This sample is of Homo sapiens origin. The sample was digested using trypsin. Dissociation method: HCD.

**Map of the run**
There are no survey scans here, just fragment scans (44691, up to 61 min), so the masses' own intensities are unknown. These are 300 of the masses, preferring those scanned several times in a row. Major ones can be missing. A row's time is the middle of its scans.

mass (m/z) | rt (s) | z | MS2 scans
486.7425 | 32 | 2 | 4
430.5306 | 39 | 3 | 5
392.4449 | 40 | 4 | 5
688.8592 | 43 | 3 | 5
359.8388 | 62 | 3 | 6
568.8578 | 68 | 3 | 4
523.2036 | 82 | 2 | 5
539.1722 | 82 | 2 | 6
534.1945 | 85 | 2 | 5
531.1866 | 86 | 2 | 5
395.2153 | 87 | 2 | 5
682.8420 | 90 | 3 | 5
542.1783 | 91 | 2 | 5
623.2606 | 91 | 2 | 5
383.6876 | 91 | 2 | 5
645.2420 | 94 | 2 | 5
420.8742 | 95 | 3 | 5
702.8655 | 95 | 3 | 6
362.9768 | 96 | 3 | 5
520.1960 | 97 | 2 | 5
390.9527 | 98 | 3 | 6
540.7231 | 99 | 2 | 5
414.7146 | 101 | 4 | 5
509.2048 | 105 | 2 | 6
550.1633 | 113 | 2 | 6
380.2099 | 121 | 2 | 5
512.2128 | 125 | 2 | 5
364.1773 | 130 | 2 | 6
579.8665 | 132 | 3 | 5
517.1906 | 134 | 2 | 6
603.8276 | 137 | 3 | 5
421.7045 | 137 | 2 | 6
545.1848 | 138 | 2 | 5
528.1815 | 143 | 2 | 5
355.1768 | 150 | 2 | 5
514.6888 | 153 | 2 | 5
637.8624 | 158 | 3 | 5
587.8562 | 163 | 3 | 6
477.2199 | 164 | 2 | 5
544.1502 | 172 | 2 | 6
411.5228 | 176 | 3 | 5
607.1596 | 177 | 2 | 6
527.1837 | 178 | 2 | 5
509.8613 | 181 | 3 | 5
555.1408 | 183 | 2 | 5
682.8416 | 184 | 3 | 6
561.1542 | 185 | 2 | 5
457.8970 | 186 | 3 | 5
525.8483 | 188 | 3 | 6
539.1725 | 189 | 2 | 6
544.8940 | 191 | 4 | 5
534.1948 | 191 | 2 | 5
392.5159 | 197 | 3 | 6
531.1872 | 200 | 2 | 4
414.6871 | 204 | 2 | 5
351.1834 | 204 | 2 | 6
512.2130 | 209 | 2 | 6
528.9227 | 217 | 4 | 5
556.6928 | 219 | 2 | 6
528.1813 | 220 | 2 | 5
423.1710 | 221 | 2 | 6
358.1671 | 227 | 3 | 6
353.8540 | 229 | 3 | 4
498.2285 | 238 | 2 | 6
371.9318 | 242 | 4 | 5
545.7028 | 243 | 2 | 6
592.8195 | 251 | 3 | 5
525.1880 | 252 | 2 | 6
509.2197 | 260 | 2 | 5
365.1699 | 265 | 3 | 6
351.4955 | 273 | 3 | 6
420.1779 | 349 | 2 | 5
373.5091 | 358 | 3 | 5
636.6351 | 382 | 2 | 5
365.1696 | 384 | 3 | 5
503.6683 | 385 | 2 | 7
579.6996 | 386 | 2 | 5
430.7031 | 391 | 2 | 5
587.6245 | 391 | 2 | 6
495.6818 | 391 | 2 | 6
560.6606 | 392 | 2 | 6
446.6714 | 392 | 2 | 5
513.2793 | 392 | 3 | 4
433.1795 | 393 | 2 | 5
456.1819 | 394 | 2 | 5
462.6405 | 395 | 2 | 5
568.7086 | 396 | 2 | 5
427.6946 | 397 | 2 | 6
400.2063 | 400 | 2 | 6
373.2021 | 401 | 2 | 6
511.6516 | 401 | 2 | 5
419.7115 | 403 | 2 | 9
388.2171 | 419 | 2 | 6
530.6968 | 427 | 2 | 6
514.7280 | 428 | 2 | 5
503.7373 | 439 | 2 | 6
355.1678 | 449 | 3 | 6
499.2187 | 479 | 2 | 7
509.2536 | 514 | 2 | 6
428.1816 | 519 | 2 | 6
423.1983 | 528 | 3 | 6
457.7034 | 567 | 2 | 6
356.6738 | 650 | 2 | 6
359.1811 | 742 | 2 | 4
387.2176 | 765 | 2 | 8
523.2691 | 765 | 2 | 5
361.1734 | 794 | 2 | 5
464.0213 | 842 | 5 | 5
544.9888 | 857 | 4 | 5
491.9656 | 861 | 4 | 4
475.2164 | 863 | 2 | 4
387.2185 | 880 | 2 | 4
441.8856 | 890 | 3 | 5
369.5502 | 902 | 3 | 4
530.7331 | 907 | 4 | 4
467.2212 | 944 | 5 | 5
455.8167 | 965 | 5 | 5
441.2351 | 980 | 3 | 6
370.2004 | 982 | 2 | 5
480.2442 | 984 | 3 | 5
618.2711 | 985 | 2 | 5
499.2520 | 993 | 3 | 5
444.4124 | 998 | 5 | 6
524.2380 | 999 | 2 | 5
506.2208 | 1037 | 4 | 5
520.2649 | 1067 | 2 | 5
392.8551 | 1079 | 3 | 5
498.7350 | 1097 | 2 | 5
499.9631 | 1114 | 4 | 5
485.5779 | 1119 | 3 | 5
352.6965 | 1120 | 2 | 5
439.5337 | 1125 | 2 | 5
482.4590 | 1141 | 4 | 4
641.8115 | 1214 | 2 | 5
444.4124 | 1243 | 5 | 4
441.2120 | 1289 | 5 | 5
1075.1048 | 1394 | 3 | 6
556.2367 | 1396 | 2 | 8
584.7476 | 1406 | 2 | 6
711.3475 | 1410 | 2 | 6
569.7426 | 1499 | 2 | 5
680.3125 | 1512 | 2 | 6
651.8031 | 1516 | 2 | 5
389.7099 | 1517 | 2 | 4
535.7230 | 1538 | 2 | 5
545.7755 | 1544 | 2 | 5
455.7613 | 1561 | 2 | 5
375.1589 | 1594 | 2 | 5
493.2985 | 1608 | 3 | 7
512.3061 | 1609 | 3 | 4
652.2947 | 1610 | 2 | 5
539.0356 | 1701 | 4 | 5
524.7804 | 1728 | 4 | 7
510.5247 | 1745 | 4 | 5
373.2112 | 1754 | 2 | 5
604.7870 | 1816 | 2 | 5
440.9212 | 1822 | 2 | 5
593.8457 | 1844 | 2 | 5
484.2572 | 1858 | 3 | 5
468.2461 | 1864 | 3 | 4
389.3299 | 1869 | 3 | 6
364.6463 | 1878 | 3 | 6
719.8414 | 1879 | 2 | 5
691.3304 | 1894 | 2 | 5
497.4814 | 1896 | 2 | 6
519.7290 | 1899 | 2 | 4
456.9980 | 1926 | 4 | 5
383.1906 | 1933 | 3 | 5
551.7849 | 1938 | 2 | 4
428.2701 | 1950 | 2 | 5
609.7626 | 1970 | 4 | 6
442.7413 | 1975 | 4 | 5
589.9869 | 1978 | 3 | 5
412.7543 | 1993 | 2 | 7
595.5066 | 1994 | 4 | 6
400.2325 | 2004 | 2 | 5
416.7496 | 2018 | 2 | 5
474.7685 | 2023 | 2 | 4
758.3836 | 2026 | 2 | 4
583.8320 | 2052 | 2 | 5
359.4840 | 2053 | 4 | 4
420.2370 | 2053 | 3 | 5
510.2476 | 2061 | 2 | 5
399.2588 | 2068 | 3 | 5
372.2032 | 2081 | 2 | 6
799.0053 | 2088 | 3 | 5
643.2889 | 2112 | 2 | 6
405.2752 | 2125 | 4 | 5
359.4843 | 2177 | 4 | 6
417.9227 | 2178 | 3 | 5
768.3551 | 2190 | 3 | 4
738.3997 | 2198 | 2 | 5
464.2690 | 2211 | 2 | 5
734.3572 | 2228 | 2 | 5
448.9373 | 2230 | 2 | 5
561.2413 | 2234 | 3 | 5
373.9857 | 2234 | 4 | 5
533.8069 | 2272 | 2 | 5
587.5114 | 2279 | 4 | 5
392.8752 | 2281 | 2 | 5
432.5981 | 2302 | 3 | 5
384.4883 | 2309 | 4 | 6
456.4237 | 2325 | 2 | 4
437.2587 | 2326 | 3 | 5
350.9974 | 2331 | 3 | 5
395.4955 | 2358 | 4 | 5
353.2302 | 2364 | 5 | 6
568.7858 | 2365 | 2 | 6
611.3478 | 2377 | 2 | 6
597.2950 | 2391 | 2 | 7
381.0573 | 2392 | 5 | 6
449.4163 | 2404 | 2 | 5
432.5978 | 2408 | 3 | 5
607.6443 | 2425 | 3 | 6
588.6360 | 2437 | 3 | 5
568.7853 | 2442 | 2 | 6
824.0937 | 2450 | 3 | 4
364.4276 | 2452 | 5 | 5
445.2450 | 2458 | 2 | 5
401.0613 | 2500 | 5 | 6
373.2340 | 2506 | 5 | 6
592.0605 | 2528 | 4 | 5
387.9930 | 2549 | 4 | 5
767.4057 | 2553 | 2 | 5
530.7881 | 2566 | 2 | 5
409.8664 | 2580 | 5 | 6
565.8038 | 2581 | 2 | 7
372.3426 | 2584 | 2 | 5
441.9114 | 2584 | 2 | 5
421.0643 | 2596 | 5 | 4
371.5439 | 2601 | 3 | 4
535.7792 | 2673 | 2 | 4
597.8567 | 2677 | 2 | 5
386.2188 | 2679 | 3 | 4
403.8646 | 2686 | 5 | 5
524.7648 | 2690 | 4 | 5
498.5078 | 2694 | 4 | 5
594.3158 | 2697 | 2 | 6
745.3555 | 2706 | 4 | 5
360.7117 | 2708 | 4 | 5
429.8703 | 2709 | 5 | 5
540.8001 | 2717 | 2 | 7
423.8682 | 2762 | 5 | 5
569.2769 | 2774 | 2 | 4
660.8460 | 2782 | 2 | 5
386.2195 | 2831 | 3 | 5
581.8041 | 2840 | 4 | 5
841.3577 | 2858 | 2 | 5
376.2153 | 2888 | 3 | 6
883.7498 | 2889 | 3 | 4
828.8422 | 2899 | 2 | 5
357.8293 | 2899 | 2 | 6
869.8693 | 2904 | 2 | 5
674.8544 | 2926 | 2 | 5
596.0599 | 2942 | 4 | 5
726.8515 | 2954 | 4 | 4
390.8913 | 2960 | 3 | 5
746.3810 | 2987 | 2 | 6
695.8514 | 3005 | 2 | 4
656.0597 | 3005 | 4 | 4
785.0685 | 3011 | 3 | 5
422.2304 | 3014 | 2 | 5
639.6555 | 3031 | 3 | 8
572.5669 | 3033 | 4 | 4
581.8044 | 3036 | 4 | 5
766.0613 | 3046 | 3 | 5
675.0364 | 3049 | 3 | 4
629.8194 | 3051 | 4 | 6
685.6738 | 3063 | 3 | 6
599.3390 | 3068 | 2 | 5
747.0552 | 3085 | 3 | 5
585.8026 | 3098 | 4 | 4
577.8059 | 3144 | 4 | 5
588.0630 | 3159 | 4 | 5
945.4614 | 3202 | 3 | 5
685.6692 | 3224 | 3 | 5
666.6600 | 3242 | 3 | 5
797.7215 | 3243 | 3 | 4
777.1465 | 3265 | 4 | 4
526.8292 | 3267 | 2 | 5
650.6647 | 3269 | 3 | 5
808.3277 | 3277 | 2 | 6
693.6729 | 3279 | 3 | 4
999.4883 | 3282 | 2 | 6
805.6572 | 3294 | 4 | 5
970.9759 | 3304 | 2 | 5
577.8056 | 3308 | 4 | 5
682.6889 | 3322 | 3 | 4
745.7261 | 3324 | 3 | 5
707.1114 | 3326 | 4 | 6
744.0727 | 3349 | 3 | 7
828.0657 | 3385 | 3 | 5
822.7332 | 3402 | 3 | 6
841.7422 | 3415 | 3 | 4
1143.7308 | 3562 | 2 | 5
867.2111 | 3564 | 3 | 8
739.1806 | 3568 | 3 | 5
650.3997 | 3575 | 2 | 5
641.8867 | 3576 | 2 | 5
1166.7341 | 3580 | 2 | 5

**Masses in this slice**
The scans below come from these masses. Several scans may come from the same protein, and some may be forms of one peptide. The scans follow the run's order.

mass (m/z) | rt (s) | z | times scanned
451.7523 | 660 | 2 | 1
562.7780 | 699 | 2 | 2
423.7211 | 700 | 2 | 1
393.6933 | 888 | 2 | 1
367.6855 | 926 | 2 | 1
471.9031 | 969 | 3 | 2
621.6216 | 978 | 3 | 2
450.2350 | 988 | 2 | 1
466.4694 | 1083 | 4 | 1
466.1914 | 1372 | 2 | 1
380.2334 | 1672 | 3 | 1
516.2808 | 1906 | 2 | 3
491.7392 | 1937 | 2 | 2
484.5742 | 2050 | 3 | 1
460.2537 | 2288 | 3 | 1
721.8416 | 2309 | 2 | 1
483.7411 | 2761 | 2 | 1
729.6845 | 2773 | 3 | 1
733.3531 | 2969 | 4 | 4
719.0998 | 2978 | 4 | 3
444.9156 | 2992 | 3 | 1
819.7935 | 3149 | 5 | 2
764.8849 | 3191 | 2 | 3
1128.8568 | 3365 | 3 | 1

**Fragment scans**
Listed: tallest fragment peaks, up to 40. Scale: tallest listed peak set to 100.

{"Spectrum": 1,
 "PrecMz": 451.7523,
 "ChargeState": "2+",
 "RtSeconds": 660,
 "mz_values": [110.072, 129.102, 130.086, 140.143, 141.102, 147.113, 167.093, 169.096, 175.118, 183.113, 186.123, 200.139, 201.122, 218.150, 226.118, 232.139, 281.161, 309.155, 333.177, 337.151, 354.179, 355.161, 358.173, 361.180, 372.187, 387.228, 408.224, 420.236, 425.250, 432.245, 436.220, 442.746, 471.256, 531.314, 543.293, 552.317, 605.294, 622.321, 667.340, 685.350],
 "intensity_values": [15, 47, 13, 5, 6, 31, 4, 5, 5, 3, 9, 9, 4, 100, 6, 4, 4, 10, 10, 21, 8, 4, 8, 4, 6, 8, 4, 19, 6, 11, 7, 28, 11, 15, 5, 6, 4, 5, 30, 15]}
Best match: EGK[+57.0215]VVDAK
Match confidence: 60%
Not ruled out: [+57.0215]-EGKVVDAK, probability 10%
Protein: Histone-binding protein RBBP4 (RBBP4, Q09028), if the peptide is right
What each peak is (first sequence):
mz,ion
129.102,y1-18
130.086,y1-17
147.113,y1
200.139,y2-18
201.122,y2-17
218.150,y2
333.177,y3
354.179,b3-18
355.161,b3-17
372.187,b3
387.228,y7^2
432.245,y4
442.746,parent-18^2
471.256,b4
531.314,y5
552.317,b5-18
667.340,b6-18
685.350,b6

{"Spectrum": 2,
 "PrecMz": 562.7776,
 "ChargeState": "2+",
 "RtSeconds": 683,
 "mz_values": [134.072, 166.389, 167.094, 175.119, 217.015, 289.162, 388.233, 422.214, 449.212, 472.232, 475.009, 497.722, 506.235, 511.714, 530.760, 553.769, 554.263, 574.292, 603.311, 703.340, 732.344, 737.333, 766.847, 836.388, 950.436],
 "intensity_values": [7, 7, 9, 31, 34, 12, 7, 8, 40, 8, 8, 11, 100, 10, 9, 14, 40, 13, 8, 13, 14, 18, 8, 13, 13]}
Best match: unassigned

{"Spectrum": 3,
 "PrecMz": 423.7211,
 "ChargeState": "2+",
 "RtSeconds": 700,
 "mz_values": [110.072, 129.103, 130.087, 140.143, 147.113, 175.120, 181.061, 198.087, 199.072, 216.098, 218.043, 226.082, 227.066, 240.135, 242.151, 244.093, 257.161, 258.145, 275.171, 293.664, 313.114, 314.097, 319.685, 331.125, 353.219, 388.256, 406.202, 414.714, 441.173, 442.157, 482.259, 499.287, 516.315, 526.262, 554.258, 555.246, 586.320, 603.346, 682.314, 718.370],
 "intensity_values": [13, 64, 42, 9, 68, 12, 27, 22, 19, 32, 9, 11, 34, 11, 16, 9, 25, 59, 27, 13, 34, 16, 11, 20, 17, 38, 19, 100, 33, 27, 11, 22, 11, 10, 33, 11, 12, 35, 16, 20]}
Best match: QDSQLQK
Match confidence: 99%
Protein: Zinc-alpha-2-glycoprotein (AZGP1, P25311)
What each peak is:
mz,ion
129.103,y1-18
130.087,y1-17
147.113,y1
216.098,a2
226.082,b2-18
227.066,b2-17
242.151,int(QL)
244.093,b2
257.161,y2-18
258.145,y2-17
275.171,y2
293.664,y5-17^2
313.114,b3-18
314.097,b3-17
331.125,b3
388.256,y3
414.714,parent-18^2
441.173,b4-18
442.157,b4-17
499.287,y4-17
516.315,y4
554.258,b5-18
555.246,b5-17
586.320,y5-17
603.346,y5
682.314,b6-18
718.370,y6

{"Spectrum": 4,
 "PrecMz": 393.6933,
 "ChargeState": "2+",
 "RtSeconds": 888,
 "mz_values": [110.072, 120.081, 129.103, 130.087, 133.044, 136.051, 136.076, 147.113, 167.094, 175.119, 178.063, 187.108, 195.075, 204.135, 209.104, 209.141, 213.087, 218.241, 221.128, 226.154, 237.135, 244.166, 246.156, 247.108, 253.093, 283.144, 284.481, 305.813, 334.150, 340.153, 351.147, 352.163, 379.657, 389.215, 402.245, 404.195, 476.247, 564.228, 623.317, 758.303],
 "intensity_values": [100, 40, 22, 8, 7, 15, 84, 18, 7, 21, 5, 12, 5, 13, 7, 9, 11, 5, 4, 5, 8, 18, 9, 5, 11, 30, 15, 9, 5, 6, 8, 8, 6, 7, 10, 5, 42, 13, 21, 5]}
Best match: YFSGQGK
Match confidence: 99%
Protein: M-phase inducer phosphatase 3 (CDC25C, P30307)
What each peak is:
mz,ion
120.081,Imm-F
129.103,y1-18
130.087,y1-17
136.076,Imm-Y
147.113,y1
187.108,y2-17
204.135,y2
283.144,a2
389.215,y4
476.247,y5
623.317,y6

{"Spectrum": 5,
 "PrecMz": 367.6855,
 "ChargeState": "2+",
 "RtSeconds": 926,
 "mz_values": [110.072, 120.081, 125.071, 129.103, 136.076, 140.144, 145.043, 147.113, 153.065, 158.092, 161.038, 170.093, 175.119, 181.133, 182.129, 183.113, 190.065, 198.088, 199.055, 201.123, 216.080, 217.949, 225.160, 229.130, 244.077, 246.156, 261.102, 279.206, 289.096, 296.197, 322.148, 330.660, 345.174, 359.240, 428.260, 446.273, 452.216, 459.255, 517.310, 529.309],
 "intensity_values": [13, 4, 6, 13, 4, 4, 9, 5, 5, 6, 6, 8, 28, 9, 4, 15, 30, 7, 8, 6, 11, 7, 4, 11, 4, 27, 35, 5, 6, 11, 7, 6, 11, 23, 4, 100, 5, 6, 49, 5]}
Best match: C[+57.0215]GALASR
Match confidence: 45%
Protein: Cytoplasmic tRNA 2-thiolation protein 1 (CTU1, Q7Z7A3), if the peptide is right
What each peak is:
mz,ion
158.092,y1-17
175.119,y1
190.065,a2
261.102,a3
289.096,b3
428.260,y4-18
446.273,y4
517.310,y5

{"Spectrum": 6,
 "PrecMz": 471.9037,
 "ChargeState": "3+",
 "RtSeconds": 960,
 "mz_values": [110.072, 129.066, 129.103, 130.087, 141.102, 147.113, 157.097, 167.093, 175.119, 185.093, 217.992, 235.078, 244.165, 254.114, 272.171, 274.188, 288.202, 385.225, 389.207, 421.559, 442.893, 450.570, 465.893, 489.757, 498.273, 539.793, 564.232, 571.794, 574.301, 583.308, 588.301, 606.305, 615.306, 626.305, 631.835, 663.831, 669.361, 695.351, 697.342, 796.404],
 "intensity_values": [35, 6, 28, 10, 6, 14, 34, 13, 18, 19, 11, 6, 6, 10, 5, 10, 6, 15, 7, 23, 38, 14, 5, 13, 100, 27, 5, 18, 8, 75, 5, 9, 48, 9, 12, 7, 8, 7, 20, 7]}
Best match: SPSM[+15.9949]PENLNRPR
Match confidence: 99%
Protein: M-phase inducer phosphatase 3 (CDC25C, P30307)
What each peak is:
mz,ion
157.097,a2
175.119,y1
185.093,b2
254.114,b3-18
272.171,y2
385.225,y6^2
442.893,y11^3
450.570,parent-64^3
465.893,parent-18^3
489.757,y8-17^2
498.273,y8^2
539.793,y9-64^2
571.794,y9^2
583.308,y10-64^2
606.305,y10-18^2
615.306,y10^2
631.835,y11-64^2
663.831,y11^2

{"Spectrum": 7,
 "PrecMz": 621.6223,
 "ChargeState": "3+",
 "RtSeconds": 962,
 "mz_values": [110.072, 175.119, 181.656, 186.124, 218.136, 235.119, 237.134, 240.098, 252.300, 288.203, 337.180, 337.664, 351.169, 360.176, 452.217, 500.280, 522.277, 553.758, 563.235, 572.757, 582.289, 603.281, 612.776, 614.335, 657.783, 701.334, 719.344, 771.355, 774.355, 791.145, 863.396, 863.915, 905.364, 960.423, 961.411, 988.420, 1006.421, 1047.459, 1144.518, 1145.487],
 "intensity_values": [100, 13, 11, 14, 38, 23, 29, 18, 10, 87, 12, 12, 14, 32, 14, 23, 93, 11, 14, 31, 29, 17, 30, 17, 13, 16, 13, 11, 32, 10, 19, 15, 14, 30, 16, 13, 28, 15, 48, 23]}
Best match: HPSK[+57.0215]PDPSGEC[+57.0215]NPDLR
Match confidence: 40%
Not ruled out: HPSKPD[+57.0215]PSGEC[+57.0215]NPDLR, probability 35%
Protein: Histone-binding protein RBBP4 (RBBP4, Q09028), if the peptide is right
What each peak is (first sequence):
mz,ion
110.072,Imm-H
175.119,y1
235.119,b2
288.203,y2
351.169,b6-18^2
360.176,b6^2
452.217,b8^2
500.280,y4
572.757,y10^2
582.289,int(PSK[+57.0215]PD)
614.335,y5
701.334,b6-18
719.344,b6
771.355,y13^2
774.355,y6
863.396,y15^2
960.423,y8
1047.459,y9
1144.518,y10

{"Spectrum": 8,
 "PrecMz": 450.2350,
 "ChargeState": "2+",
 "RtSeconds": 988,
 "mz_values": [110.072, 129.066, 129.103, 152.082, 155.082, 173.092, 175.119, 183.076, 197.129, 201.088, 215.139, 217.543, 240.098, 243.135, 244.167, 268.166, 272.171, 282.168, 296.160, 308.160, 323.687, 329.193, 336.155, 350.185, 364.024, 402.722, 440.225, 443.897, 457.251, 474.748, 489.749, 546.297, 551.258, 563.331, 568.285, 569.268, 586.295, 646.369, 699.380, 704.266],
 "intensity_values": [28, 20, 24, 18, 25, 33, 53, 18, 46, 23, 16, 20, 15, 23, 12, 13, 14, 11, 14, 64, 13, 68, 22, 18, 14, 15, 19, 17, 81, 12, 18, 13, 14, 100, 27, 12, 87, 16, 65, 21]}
Best match: EALEQGPR
Match confidence: 99%
Protein: GH3 domain-containing protein (GHDC, Q8N2G8)
What each peak is:
mz,ion
155.082,int(GP)
173.092,a2
175.119,y1
183.076,b2-18
201.088,b2
215.139,int(LE-28)
243.135,int(LE)
272.171,y2
296.160,b3-18
329.193,y3
440.225,y4-17
457.251,y4
568.285,y5-18
569.268,y5-17
586.295,y5
699.380,y6

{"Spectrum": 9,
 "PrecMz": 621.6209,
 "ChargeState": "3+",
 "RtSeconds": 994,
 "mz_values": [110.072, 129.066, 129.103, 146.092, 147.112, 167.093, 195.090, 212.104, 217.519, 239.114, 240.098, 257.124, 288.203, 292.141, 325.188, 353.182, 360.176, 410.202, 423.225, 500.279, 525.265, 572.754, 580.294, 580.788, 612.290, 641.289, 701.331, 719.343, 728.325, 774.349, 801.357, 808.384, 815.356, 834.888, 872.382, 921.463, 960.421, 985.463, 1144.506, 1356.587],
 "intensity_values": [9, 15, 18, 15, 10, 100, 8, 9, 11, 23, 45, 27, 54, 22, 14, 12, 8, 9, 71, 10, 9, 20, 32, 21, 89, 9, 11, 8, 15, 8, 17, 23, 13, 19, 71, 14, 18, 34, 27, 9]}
Best match: H[+57.0215]PSKPDPSGEC[+57.0215]NPDLR
Match confidence: 75%
Not ruled out: [+57.0215]-HPSKPDPSGEC[+57.0215]NPDLR, probability 10%
Protein: Histone-binding protein RBBP4 (RBBP4, Q09028)
What each peak is (first sequence):
mz,ion
110.072,Imm-H
167.093,a1
288.203,y2
292.141,b2
360.176,b6^2
500.279,y4
525.265,int(PSKPD)
572.754,y10^2
701.331,b6-18
719.343,b6
774.349,y6
834.888,y15^2
960.421,y8
1144.506,y10
1356.587,y12

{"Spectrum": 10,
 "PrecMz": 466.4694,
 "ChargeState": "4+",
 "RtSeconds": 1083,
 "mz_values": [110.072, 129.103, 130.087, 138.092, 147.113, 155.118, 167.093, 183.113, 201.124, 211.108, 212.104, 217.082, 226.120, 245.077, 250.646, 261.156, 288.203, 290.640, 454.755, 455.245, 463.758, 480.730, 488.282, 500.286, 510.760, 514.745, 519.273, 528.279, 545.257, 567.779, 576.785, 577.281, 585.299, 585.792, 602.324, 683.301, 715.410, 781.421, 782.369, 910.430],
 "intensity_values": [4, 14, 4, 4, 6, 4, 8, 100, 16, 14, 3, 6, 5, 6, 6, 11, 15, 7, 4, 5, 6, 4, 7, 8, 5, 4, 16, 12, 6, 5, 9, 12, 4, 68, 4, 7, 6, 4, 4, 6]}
Best match: [+57.0215]-HPSKPDPSGEC[+57.0215]NPDLR
Match confidence: 20%
Not ruled out: H[+57.0215]PSKPDPSGEC[+57.0215]NPDLR, probability 10%; HPSK[+57.0215]PDPSGEC[+57.0215]NPDLR, probability 5%
Protein: Histone-binding protein RBBP4 (RBBP4, Q09028), if the peptide is right
What each peak is (first sequence):
mz,ion
110.072,Imm-H
167.093,a1
250.646,y4^2
288.203,y2
480.730,b9^2
500.286,y4
545.257,b10^2

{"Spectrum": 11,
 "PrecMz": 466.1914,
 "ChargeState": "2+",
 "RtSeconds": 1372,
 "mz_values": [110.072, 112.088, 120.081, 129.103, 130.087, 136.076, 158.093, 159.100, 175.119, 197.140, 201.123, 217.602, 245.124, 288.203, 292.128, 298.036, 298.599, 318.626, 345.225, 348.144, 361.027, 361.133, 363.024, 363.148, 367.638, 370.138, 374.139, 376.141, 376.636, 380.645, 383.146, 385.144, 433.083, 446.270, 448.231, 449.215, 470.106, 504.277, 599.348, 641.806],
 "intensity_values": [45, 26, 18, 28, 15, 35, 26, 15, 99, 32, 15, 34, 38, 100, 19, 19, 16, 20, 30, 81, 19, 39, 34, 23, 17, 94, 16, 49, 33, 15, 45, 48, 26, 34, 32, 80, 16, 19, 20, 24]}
Best match: unassigned

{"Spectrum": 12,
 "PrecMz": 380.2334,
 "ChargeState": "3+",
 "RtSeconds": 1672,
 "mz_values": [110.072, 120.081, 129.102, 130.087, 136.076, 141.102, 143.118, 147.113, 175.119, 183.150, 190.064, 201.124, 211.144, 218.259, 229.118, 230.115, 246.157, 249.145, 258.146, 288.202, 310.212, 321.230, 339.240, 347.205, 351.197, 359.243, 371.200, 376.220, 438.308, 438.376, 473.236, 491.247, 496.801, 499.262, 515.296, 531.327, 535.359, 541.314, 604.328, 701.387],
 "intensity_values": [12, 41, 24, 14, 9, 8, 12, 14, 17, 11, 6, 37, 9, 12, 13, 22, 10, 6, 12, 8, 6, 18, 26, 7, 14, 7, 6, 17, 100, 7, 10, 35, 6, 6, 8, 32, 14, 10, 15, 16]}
Best match: KPIVPLDTQK
Match confidence: 99%
Protein: M-phase inducer phosphatase 3 (CDC25C, P30307)
What each peak is:
mz,ion
129.102,y1-18
130.087,y1-17
147.113,y1
201.124,int(LD-28)
211.144,b4-17^2
229.118,int(LD)
230.115,int(TQ)
258.146,y2-17
310.212,int(PIV)
321.230,b3-18
339.240,b3
351.197,y6^2
376.220,y3
438.308,b4
473.236,y4-18
491.247,y4
496.801,b9^2
535.359,b5
604.328,y5
701.387,y6

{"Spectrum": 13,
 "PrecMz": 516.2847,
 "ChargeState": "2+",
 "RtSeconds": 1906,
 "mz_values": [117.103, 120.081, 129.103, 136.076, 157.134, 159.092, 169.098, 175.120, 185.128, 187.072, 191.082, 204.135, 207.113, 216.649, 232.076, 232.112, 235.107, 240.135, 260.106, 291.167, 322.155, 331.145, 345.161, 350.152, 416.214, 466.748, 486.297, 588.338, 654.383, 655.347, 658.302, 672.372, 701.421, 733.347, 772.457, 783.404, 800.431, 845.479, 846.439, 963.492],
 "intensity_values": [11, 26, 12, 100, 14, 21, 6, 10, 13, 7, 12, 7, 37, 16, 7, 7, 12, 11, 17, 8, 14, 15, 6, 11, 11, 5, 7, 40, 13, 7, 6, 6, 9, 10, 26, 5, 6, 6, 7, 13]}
Best match: VC[+57.0215]ALPTVSGK
Match confidence: 99%
Protein: M-phase inducer phosphatase 3 (CDC25C, P30307)
What each peak is:
mz,ion
129.103,y1-18
204.135,y2
232.112,a2
260.106,b2
291.167,y3
331.145,b3
345.161,int(C[+57.0215]AL)
466.748,y9^2
588.338,y6
701.421,y7
772.457,y8

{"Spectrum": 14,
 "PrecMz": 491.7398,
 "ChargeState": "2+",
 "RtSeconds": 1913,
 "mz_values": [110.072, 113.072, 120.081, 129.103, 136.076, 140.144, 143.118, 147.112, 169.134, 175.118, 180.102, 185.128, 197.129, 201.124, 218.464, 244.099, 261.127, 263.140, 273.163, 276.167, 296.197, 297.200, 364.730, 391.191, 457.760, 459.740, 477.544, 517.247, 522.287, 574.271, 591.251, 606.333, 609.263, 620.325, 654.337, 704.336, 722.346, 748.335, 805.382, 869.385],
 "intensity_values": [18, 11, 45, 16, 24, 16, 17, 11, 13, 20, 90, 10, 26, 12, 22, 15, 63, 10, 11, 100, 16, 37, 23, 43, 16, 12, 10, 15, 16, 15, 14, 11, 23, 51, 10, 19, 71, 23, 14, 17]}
Best match: LM[+15.9949]IW[+31.9898]DTR
Match confidence: 90%
Protein: Histone-binding protein RBBP4 (RBBP4, Q09028) (or a close relative)
What each peak is:
mz,ion
175.118,y1
197.129,b2-64
261.127,b2
276.167,y2
391.191,y3
459.740,parent-64^2
574.271,b4-18
591.251,y4-18
609.263,y4
704.336,y5-18
722.346,y5
805.382,y6-64
869.385,y6

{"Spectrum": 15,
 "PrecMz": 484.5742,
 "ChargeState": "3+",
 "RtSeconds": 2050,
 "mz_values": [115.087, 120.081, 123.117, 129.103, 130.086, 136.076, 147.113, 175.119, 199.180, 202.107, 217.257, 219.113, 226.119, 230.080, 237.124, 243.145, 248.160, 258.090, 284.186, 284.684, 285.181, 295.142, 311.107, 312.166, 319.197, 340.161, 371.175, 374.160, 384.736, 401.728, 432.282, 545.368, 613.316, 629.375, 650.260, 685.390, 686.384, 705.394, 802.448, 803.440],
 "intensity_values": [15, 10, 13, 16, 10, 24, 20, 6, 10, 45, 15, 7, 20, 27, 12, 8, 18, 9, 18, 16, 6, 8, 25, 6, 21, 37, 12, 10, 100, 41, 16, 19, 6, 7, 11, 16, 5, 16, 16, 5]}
Best match: YM[+15.9949]PQNPC[+57.0215]IIATK
Match confidence: 99%
Protein: Histone-binding protein RBBP4 (RBBP4, Q09028)
What each peak is:
mz,ion
129.103,y1-18
130.086,y1-17
136.076,Imm-Y
147.113,y1
248.160,y2
311.107,b2
319.197,y3
340.161,int(PQN)
371.175,int(PC[+57.0215]I)
401.728,y7^2
432.282,y4
545.368,y5
650.260,b5
705.394,y6
802.448,y7

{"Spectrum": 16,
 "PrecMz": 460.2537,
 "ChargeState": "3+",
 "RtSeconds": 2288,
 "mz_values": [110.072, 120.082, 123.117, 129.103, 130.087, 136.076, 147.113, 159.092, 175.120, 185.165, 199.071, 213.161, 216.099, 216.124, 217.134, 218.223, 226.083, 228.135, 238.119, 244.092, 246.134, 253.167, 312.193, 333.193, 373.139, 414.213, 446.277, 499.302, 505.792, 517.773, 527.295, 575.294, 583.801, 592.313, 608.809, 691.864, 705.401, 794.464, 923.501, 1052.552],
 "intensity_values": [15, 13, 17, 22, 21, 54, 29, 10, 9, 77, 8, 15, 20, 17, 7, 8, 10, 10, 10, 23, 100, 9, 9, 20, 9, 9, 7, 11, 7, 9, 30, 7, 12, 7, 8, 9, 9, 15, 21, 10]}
Best match: VINEEYK[+57.0215]IWK
Match confidence: 70%
Protein: Histone-binding protein RBBP4 (RBBP4, Q09028) (or a close relative), if the peptide is right
What each peak is:
mz,ion
129.103,y1-18
130.087,y1-17
136.076,Imm-Y
147.113,y1
159.092,Imm-W
185.165,a2
213.161,b2
216.099,int(NE-28)
226.083,int(NE-18)
228.135,int(IN)
244.092,int(NE)
333.193,y2
373.139,int(NEE)
446.277,y3
517.773,y7-18^2
583.801,y8^2
794.464,y5
923.501,y6
1052.552,y7

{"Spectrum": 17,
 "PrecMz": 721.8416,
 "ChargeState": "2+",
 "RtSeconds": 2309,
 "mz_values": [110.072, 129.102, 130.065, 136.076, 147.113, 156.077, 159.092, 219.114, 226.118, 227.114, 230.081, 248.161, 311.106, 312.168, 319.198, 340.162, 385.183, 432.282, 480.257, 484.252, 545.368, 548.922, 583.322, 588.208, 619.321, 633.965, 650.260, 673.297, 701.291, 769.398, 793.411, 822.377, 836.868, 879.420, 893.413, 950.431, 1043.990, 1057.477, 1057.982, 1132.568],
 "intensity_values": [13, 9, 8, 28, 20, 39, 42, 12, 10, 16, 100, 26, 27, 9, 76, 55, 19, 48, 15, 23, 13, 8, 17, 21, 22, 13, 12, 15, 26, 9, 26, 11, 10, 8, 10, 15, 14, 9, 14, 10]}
Against scan 15, the neutral mass is about 9.03 Da lighter. The peaks in common include that scan's b2, b5, y1, y2, y3, y4 and y5. Moved by the same mass: scan 15's y7 to 793.411.
Best match: YM[+15.9949]PQNPC[+47.9847]IIATK
Match confidence: 85%
Protein: Histone-binding protein RBBP4 (RBBP4, Q09028)
What each peak is:
mz,ion
129.102,y1-18
136.076,Imm-Y
147.113,y1
248.161,y2
311.106,b2
319.198,y3
340.162,int(PQN)
432.282,y4
545.368,y5
588.208,int(PQNPC[+47.9847])
650.260,b5
701.291,int(PQNPC[+47.9847]I)
793.411,y7
1132.568,y10

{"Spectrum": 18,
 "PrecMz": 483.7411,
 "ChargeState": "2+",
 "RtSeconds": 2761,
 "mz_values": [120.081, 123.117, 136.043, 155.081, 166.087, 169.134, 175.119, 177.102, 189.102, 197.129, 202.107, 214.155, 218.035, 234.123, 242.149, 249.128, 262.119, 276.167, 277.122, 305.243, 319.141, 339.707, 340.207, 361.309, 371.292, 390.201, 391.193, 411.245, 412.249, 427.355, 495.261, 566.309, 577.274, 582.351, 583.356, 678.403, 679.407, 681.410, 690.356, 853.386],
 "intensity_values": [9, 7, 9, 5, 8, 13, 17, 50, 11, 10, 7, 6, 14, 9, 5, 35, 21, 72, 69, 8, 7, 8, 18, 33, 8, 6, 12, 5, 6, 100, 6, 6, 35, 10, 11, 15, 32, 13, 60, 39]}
Against scan 14, the neutral mass is about 16.00 Da lighter. The peaks in common include that scan's y1, y2 and y3. Moved by the same mass: scan 14's y6 to 853.386.
Best match: LM[+31.9898]IWDTR
Match confidence: 90%
Protein: Histone-binding protein RBBP4 (RBBP4, Q09028) (or a close relative)
What each peak is:
mz,ion
175.119,y1
249.128,a2
276.167,y2
277.122,b2
390.201,b3
391.193,y3
577.274,y4
690.356,y5
853.386,y6

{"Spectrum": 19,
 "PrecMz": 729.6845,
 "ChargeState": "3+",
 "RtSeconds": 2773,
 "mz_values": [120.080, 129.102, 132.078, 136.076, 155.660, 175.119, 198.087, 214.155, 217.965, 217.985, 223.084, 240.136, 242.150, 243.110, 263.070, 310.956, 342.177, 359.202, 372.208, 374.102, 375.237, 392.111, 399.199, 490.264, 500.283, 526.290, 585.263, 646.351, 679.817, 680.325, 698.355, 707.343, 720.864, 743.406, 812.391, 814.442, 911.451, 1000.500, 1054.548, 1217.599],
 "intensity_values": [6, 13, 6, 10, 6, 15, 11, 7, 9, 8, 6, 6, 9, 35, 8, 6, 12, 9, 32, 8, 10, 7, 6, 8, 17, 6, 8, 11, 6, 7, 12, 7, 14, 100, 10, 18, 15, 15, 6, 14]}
Best match: [+57.0215]-GQVGGEINVEM[+15.9949]DAAPGVDLSR
Match confidence: 70%
Protein: Keratin, type I cytoskeletal 17 (KRT17, Q04695) (or a close relative), a common contaminant, if the peptide is right
What each peak is:
mz,ion
175.119,y1
240.136,int(AAP)
243.110,b2
263.070,int(M[+15.9949]D)
342.177,b3
372.208,y7^2
374.102,int(EM[+15.9949]D-18)
375.237,y3
392.111,int(EM[+15.9949]D)
399.199,b4
490.264,y4
585.263,b6
646.351,y6
679.817,y13-17^2
698.355,b7
743.406,y7
812.391,b8
814.442,y8
911.451,b9
1000.500,y10

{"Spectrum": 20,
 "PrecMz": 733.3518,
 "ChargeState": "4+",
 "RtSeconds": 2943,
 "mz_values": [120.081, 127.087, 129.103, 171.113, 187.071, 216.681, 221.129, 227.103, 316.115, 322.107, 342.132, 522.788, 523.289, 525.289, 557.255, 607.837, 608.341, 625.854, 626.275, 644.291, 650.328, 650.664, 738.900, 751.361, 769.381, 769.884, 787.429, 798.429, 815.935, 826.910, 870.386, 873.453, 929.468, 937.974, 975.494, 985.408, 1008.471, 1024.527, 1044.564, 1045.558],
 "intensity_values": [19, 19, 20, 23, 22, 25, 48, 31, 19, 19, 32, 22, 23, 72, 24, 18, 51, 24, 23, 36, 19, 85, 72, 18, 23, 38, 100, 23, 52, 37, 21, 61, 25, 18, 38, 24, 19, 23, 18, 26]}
Best match: IGEEQSPEDAEDGPPELLFIH[+57.0215]GGHTAK
Match confidence: 20%
Not ruled out: IGEEQSPEDAEDGPPELLFIHGGH[+57.0215]TAK, probability 20%
Protein: Histone-binding protein RBBP4 (RBBP4, Q09028), if the peptide is right
What each peak is (first sequence):
mz,ion
120.081,Imm-F
129.103,y1-18
171.113,b2
187.071,int(GE)
227.103,int(PE)
316.115,int(GEE)
342.132,int(PED)
525.289,y14^3
557.255,b5
625.854,y11^2
626.275,b6-18
644.291,b6
738.900,y13^2
787.429,y14^2
815.935,y15^2
870.386,b8
873.453,y16^2
929.468,y17-17^2
937.974,y17^2
985.408,b9
1024.527,y9

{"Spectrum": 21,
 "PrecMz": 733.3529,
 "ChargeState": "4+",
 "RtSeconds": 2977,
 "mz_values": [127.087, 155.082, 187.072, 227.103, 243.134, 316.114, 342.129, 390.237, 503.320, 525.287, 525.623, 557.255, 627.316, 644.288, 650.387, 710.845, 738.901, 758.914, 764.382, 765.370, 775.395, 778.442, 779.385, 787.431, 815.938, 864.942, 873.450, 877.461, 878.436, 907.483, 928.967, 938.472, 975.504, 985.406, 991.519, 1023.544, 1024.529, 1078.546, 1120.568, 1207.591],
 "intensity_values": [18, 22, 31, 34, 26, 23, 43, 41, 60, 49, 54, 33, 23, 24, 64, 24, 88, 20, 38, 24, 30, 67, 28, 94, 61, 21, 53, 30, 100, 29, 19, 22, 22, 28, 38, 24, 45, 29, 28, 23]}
Best match: IGEEQSPEDAEDGPPELLFIHGGH[+57.0215]TAK
Match confidence: 30%
Not ruled out: IGEEQSPEDAEDGPPELLFIHGGHTAK[+57.0215], probability 5%
Protein: Histone-binding protein RBBP4 (RBBP4, Q09028), if the peptide is right
What each peak is (first sequence):
mz,ion
127.087,int(GP-28)
155.082,int(GP)
187.072,int(GE)
227.103,int(PE)
243.134,int(EL)
316.114,int(GEE)
342.129,int(PED)
525.287,y14^3
525.623,y14^3 M+1
557.255,b5
627.316,y6
644.288,b6
738.901,y13^2
764.382,y7
787.431,y14^2
815.938,y15^2
864.942,y16-17^2
873.450,y16^2
877.461,y8
928.967,y17-18^2
985.406,b9
1024.529,y9

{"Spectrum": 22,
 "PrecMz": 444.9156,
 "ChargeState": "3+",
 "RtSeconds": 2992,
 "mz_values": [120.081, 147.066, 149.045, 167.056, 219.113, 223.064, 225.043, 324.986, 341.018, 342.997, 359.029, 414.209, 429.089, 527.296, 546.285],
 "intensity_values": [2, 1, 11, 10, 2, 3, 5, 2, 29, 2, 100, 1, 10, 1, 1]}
Best match: GALREFLQ[+0.9840]ELR
Match confidence: 55%
Protein: Rootletin (CROCC, Q5TZA2), if the peptide is right
What each peak is:
mz,ion
120.081,Imm-F
527.296,b5
546.285,y4

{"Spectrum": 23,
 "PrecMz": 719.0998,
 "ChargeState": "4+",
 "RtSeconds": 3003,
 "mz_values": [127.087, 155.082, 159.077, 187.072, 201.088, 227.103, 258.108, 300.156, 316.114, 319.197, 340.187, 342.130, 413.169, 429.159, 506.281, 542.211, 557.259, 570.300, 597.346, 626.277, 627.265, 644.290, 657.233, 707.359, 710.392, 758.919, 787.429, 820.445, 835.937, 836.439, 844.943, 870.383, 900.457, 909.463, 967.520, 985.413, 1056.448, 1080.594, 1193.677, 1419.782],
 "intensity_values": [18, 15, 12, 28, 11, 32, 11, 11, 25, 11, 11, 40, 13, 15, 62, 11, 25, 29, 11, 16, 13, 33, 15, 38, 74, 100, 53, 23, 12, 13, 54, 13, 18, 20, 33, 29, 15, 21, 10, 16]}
Best match: IGEEQSPEDAEDGPPELLFIHGGHTAK
Match confidence: 99%
Protein: Histone-binding protein RBBP4 (RBBP4, Q09028)
What each peak is:
mz,ion
127.087,int(GP-28)
155.082,int(GP)
159.077,int(GE-28)
187.072,int(GE)
201.088,int(AE)
227.103,int(PE)
258.108,int(EQ)
300.156,b3
316.114,int(GEE)
319.197,y3
340.187,int(PEL)
342.130,int(PED)
413.169,int(PEDA)
429.159,int(SPED)
506.281,y14^3
542.211,int(PEDAE)
557.259,b5
570.300,y6
597.346,y11^2
626.277,b6-18
627.265,b6-17
644.290,b6
657.233,int(PEDAED)
707.359,y7
710.392,y13^2
758.919,y14^2
787.429,y15^2
820.445,y8
835.937,y16-18^2
836.439,y16-18^2 M+1
844.943,y16^2
870.383,b8
900.457,y17-18^2
909.463,y17^2
967.520,y9
985.413,b9
1056.448,b10
1080.594,y10
1193.677,y11
1419.782,y13

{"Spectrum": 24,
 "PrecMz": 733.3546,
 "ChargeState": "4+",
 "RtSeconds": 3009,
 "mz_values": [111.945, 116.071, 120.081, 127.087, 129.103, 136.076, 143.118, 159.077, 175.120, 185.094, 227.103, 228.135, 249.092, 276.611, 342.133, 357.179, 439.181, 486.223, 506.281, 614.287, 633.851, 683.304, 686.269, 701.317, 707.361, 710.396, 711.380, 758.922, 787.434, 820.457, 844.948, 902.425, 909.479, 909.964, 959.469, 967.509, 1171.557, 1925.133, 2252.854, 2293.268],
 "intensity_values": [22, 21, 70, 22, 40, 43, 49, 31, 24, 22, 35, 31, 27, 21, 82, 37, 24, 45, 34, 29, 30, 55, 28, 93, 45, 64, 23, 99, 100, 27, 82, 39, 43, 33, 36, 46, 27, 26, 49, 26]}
Relative to scan 23, this peptide measures about 57.02 Da heavier. Shared peaks include that scan's y8, y9, y13^2, y14^2, y14^3, y15^2, y16^2 and y17^2. Shifted by that mass: that scan's b3 to 357.179, b5 to 614.287, b6 to 701.317.
Best match: [+57.0215]-IGEEQSPEDAEDGPPELLFIHGGHTAK
Match confidence: 75%
Protein: Histone-binding protein RBBP4 (RBBP4, Q09028), if the peptide is right
What each peak is:
mz,ion
120.081,Imm-F
129.103,y1-18
143.118,a1
185.094,int(SP)
227.103,int(PE)
228.135,b2
342.133,int(PED)
357.179,b3
486.223,b4
506.281,y14^3
614.287,b5
683.304,b6-18
701.317,b6
707.361,y7
710.396,y13^2
758.922,y14^2
787.434,y15^2
820.457,y8
844.948,y16^2
909.479,y17^2
967.509,y9

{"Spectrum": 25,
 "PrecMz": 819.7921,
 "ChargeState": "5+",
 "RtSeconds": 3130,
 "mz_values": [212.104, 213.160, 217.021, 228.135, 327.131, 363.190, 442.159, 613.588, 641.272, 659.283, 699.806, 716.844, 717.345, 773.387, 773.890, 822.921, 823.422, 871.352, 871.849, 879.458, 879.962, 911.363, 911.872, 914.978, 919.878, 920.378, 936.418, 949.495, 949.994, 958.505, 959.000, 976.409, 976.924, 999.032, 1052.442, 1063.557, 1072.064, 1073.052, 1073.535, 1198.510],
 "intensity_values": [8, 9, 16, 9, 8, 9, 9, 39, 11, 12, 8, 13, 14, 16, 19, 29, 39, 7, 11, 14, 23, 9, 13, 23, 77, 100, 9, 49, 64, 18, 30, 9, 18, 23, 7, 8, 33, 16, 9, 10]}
Best match: LVLGTHTSDEQNHLVIASVQLPN[+0.9840]DDAQFDASHYDSEK
Match confidence: 35%
Not ruled out: LVLGTHTSDEQNHLVIASVQLPNDDAQ[+0.9840]FDASHYDSEK, probability 30%; LVLGTHTSDEQNHLVIASVQLPNDDAQFDASHYDSEK isolated at M+1, probability 15%
Protein: Histone-binding protein RBBP4 (RBBP4, Q09028), if the peptide is right
What each peak is (first sequence):
mz,ion
213.160,b2
228.135,int(VQ)
363.190,y3
641.272,y5
716.844,b13^2
717.345,b13^2 M+1
773.387,b14^2
773.890,b14^2 M+1
822.921,b15^2
823.422,b23^3
871.849,y15^2
879.458,b16^2
879.962,b16^2 M+1
911.363,y16-18^2
911.872,y16-17^2
914.978,b17^2
920.378,y16^2
936.418,y8
949.495,b18-18^2
949.994,b18-17^2
958.505,b18^2
959.000,b18^2 M+1
976.924,y17^2
999.032,b19-18^2
1063.557,b20-17^2
1072.064,b20^2
1198.510,y10

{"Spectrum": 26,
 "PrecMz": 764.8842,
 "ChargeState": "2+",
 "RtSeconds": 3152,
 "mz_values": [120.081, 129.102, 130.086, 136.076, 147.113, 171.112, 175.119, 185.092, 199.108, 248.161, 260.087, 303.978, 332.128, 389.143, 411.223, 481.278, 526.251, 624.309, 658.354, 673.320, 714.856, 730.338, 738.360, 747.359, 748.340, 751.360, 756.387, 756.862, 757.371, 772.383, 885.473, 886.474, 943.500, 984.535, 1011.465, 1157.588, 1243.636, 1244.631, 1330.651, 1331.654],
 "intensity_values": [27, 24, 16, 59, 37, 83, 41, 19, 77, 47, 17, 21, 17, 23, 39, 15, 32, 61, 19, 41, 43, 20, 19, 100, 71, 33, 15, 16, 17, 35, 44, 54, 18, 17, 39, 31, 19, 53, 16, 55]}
Best match: TPSSD[+57.0215]VLVFDYTK
Match confidence: 75%
Protein: Histone-binding protein RBBP4 (RBBP4, Q09028) (or a close relative), if the peptide is right
What each peak is:
mz,ion
120.081,Imm-F
129.102,y1-18
130.086,y1-17
136.076,Imm-Y
147.113,y1
171.112,a2
185.092,int(PS)
199.108,b2
248.161,y2
260.087,int(SD[+57.0215])
411.223,y3
526.251,y4
673.320,y5
757.371,b7
772.383,y6
885.473,y7
984.535,y8
1243.636,y10
1330.651,y11

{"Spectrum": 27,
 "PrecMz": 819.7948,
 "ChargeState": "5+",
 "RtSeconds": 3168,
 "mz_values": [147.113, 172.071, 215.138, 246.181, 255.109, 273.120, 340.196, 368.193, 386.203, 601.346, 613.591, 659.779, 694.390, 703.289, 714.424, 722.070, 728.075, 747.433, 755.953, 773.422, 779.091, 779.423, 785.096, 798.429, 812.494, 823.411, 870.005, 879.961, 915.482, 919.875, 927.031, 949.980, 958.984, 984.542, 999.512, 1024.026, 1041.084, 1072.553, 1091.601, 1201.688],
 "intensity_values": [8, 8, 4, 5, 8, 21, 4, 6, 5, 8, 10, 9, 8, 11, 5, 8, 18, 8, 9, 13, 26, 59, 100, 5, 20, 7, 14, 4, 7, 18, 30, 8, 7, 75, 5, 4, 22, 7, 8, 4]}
Best match: LVLGTHTSDEQN[+0.9840]HLVIASVQLPNDDAQFDASHYDSEK
Match confidence: 35%
Not ruled out: LVLGTHTSDEQ[+0.9840]NHLVIASVQLPNDDAQFDASHYDSEK, probability 15%
Protein: Histone-binding protein RBBP4 (RBBP4, Q09028), if the peptide is right
What each peak is (first sequence):
mz,ion
147.113,y1
613.591,y16^3
823.411,b15^2
879.961,b16^2
915.482,b17^2
919.875,y16^2
949.980,b18-18^2
958.984,b18^2
999.512,b19-18^2
1072.553,b20^2

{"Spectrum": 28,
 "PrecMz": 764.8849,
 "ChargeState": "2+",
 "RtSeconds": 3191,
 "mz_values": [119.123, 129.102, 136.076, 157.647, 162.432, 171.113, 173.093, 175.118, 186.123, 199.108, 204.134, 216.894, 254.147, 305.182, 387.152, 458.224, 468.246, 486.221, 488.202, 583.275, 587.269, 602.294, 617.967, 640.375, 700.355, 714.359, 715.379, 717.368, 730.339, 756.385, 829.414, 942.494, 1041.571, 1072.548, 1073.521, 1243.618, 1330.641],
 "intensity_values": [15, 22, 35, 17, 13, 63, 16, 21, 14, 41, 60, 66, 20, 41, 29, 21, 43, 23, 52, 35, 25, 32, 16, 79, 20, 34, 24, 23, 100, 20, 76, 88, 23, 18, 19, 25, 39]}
Best match: none found

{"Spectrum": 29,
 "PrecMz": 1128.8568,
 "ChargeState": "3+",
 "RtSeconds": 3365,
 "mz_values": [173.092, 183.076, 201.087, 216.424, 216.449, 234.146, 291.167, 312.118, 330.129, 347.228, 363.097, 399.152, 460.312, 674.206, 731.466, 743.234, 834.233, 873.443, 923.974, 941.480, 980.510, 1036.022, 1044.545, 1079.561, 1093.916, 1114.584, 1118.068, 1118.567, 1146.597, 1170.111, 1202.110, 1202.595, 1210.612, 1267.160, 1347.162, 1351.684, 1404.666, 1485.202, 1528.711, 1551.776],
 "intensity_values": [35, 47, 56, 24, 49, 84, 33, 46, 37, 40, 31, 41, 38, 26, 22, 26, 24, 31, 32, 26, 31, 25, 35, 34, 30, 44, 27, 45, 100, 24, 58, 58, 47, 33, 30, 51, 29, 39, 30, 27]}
Best match: EAESC[+57.0215]DC[+57.0215]LQGFQLTH[+57.0215]SLGGGTGSGM[+15.9949]GTLLISK
Match confidence: 45%
Not ruled out: EAESC[+57.0215]DC[+57.0215]LQGFQLTH[+57.0215]SLGGGTGSGM[+15.9949]GTLLLSK, probability 45%
Protein: Tubulin beta chain (TUBB, P07437) (or a close relative)
What each peak is (first sequence):
mz,ion
173.092,a2
183.076,b2-18
201.087,b2
234.146,y2
312.118,b3-18
330.129,b3
347.228,y3
363.097,int(SC[+57.0215]D)
399.152,b4-18
460.312,y4
674.206,b6-18
731.466,y7
834.233,b7-18
873.443,y18^2
923.974,y19^2
980.510,y20^2
1036.022,y21-17^2
1044.545,y21^2
1079.561,y11
1114.584,y23-64^2
1118.068,y22^2
1118.567,y22^2 M+1
1146.597,y23^2
1202.110,y24-17^2
1210.612,y24^2
1267.160,y25^2
1347.162,y26^2
1351.684,y15
1404.666,y27^2
1551.776,y17

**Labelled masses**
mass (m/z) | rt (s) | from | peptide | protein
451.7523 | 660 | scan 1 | EGK[+57.0215]VVDAK (uncertain) | RBBP4, if the peptide is right
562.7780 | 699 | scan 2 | no label | -
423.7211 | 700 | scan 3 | QDSQLQK | AZGP1
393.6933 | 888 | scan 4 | YFSGQGK | CDC25C
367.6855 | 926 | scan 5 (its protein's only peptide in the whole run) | C[+57.0215]GALASR (only a guess) | CTU1, if the peptide is right (rests on one peptide)
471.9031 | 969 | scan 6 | SPSM[+15.9949]PENLNRPR | CDC25C
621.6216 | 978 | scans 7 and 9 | H[+57.0215]PSKPDPSGEC[+57.0215]NPDLR (site uncertain) | RBBP4
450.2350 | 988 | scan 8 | EALEQGPR | GHDC
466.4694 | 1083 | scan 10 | [+57.0215]-HPSKPDPSGEC[+57.0215]NPDLR (only a guess) | RBBP4, if the peptide is right
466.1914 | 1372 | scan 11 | no label | -
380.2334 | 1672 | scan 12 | KPIVPLDTQK | CDC25C
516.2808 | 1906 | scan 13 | VC[+57.0215]ALPTVSGK | CDC25C
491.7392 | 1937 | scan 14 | LM[+15.9949]IW[+31.9898]DTR | RBBP4 (or a close relative)
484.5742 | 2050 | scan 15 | YM[+15.9949]PQNPC[+57.0215]IIATK | RBBP4
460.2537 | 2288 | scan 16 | VINEEYK[+57.0215]IWK (uncertain) | RBBP4 (or a close relative), if the peptide is right
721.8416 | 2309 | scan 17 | YM[+15.9949]PQNPC[+47.9847]IIATK | RBBP4
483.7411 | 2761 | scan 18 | LM[+31.9898]IWDTR | RBBP4 (or a close relative)
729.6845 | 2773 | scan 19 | [+57.0215]-GQVGGEINVEM[+15.9949]DAAPGVDLSR (uncertain) | KRT17 (or a close relative), a contaminant, if the peptide is right
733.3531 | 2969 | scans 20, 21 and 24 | [+57.0215]-IGEEQSPEDAEDGPPELLFIHGGHTAK (uncertain) | RBBP4, if the peptide is right
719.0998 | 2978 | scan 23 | IGEEQSPEDAEDGPPELLFIHGGHTAK | RBBP4
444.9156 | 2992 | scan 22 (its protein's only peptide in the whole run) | GALREFLQ[+0.9840]ELR (uncertain) | CROCC, if the peptide is right (rests on one peptide)
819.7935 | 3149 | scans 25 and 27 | LVLGTHTSDEQN[+0.9840]HLVIASVQLPNDDAQFDASHYDSEK (only a guess) | RBBP4, if the peptide is right
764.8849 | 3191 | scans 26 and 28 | TPSSD[+57.0215]VLVFDYTK (uncertain) | RBBP4 (or a close relative), if the peptide is right
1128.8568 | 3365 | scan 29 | EAESC[+57.0215]DC[+57.0215]LQGFQLTH[+57.0215]SLGGGTGSGM[+15.9949]GTLLISK (I or L uncertain) | TUBB (or a close relative)

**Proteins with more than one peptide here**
- Scans 4, 6, 12 and 13: 4 peptides of M-phase inducer phosphatase 3 (CDC25C, P30307). These scans cover residues 214-225, 245-251, 289-298 and 360-369 of its 473 residues.
- Scans 9, 14, 15, 17, 18 and 23: 4 peptides of Histone-binding protein RBBP4 (RBBP4, Q09028). These scans cover residues 132-143, 157-172, 252-258 and 350-376 of its 425 residues. 1 of the peptides could also come from a close relative. Scans 1, 7, 10, 16, 20, 21, 24, 25, 26 and 27 may belong here too.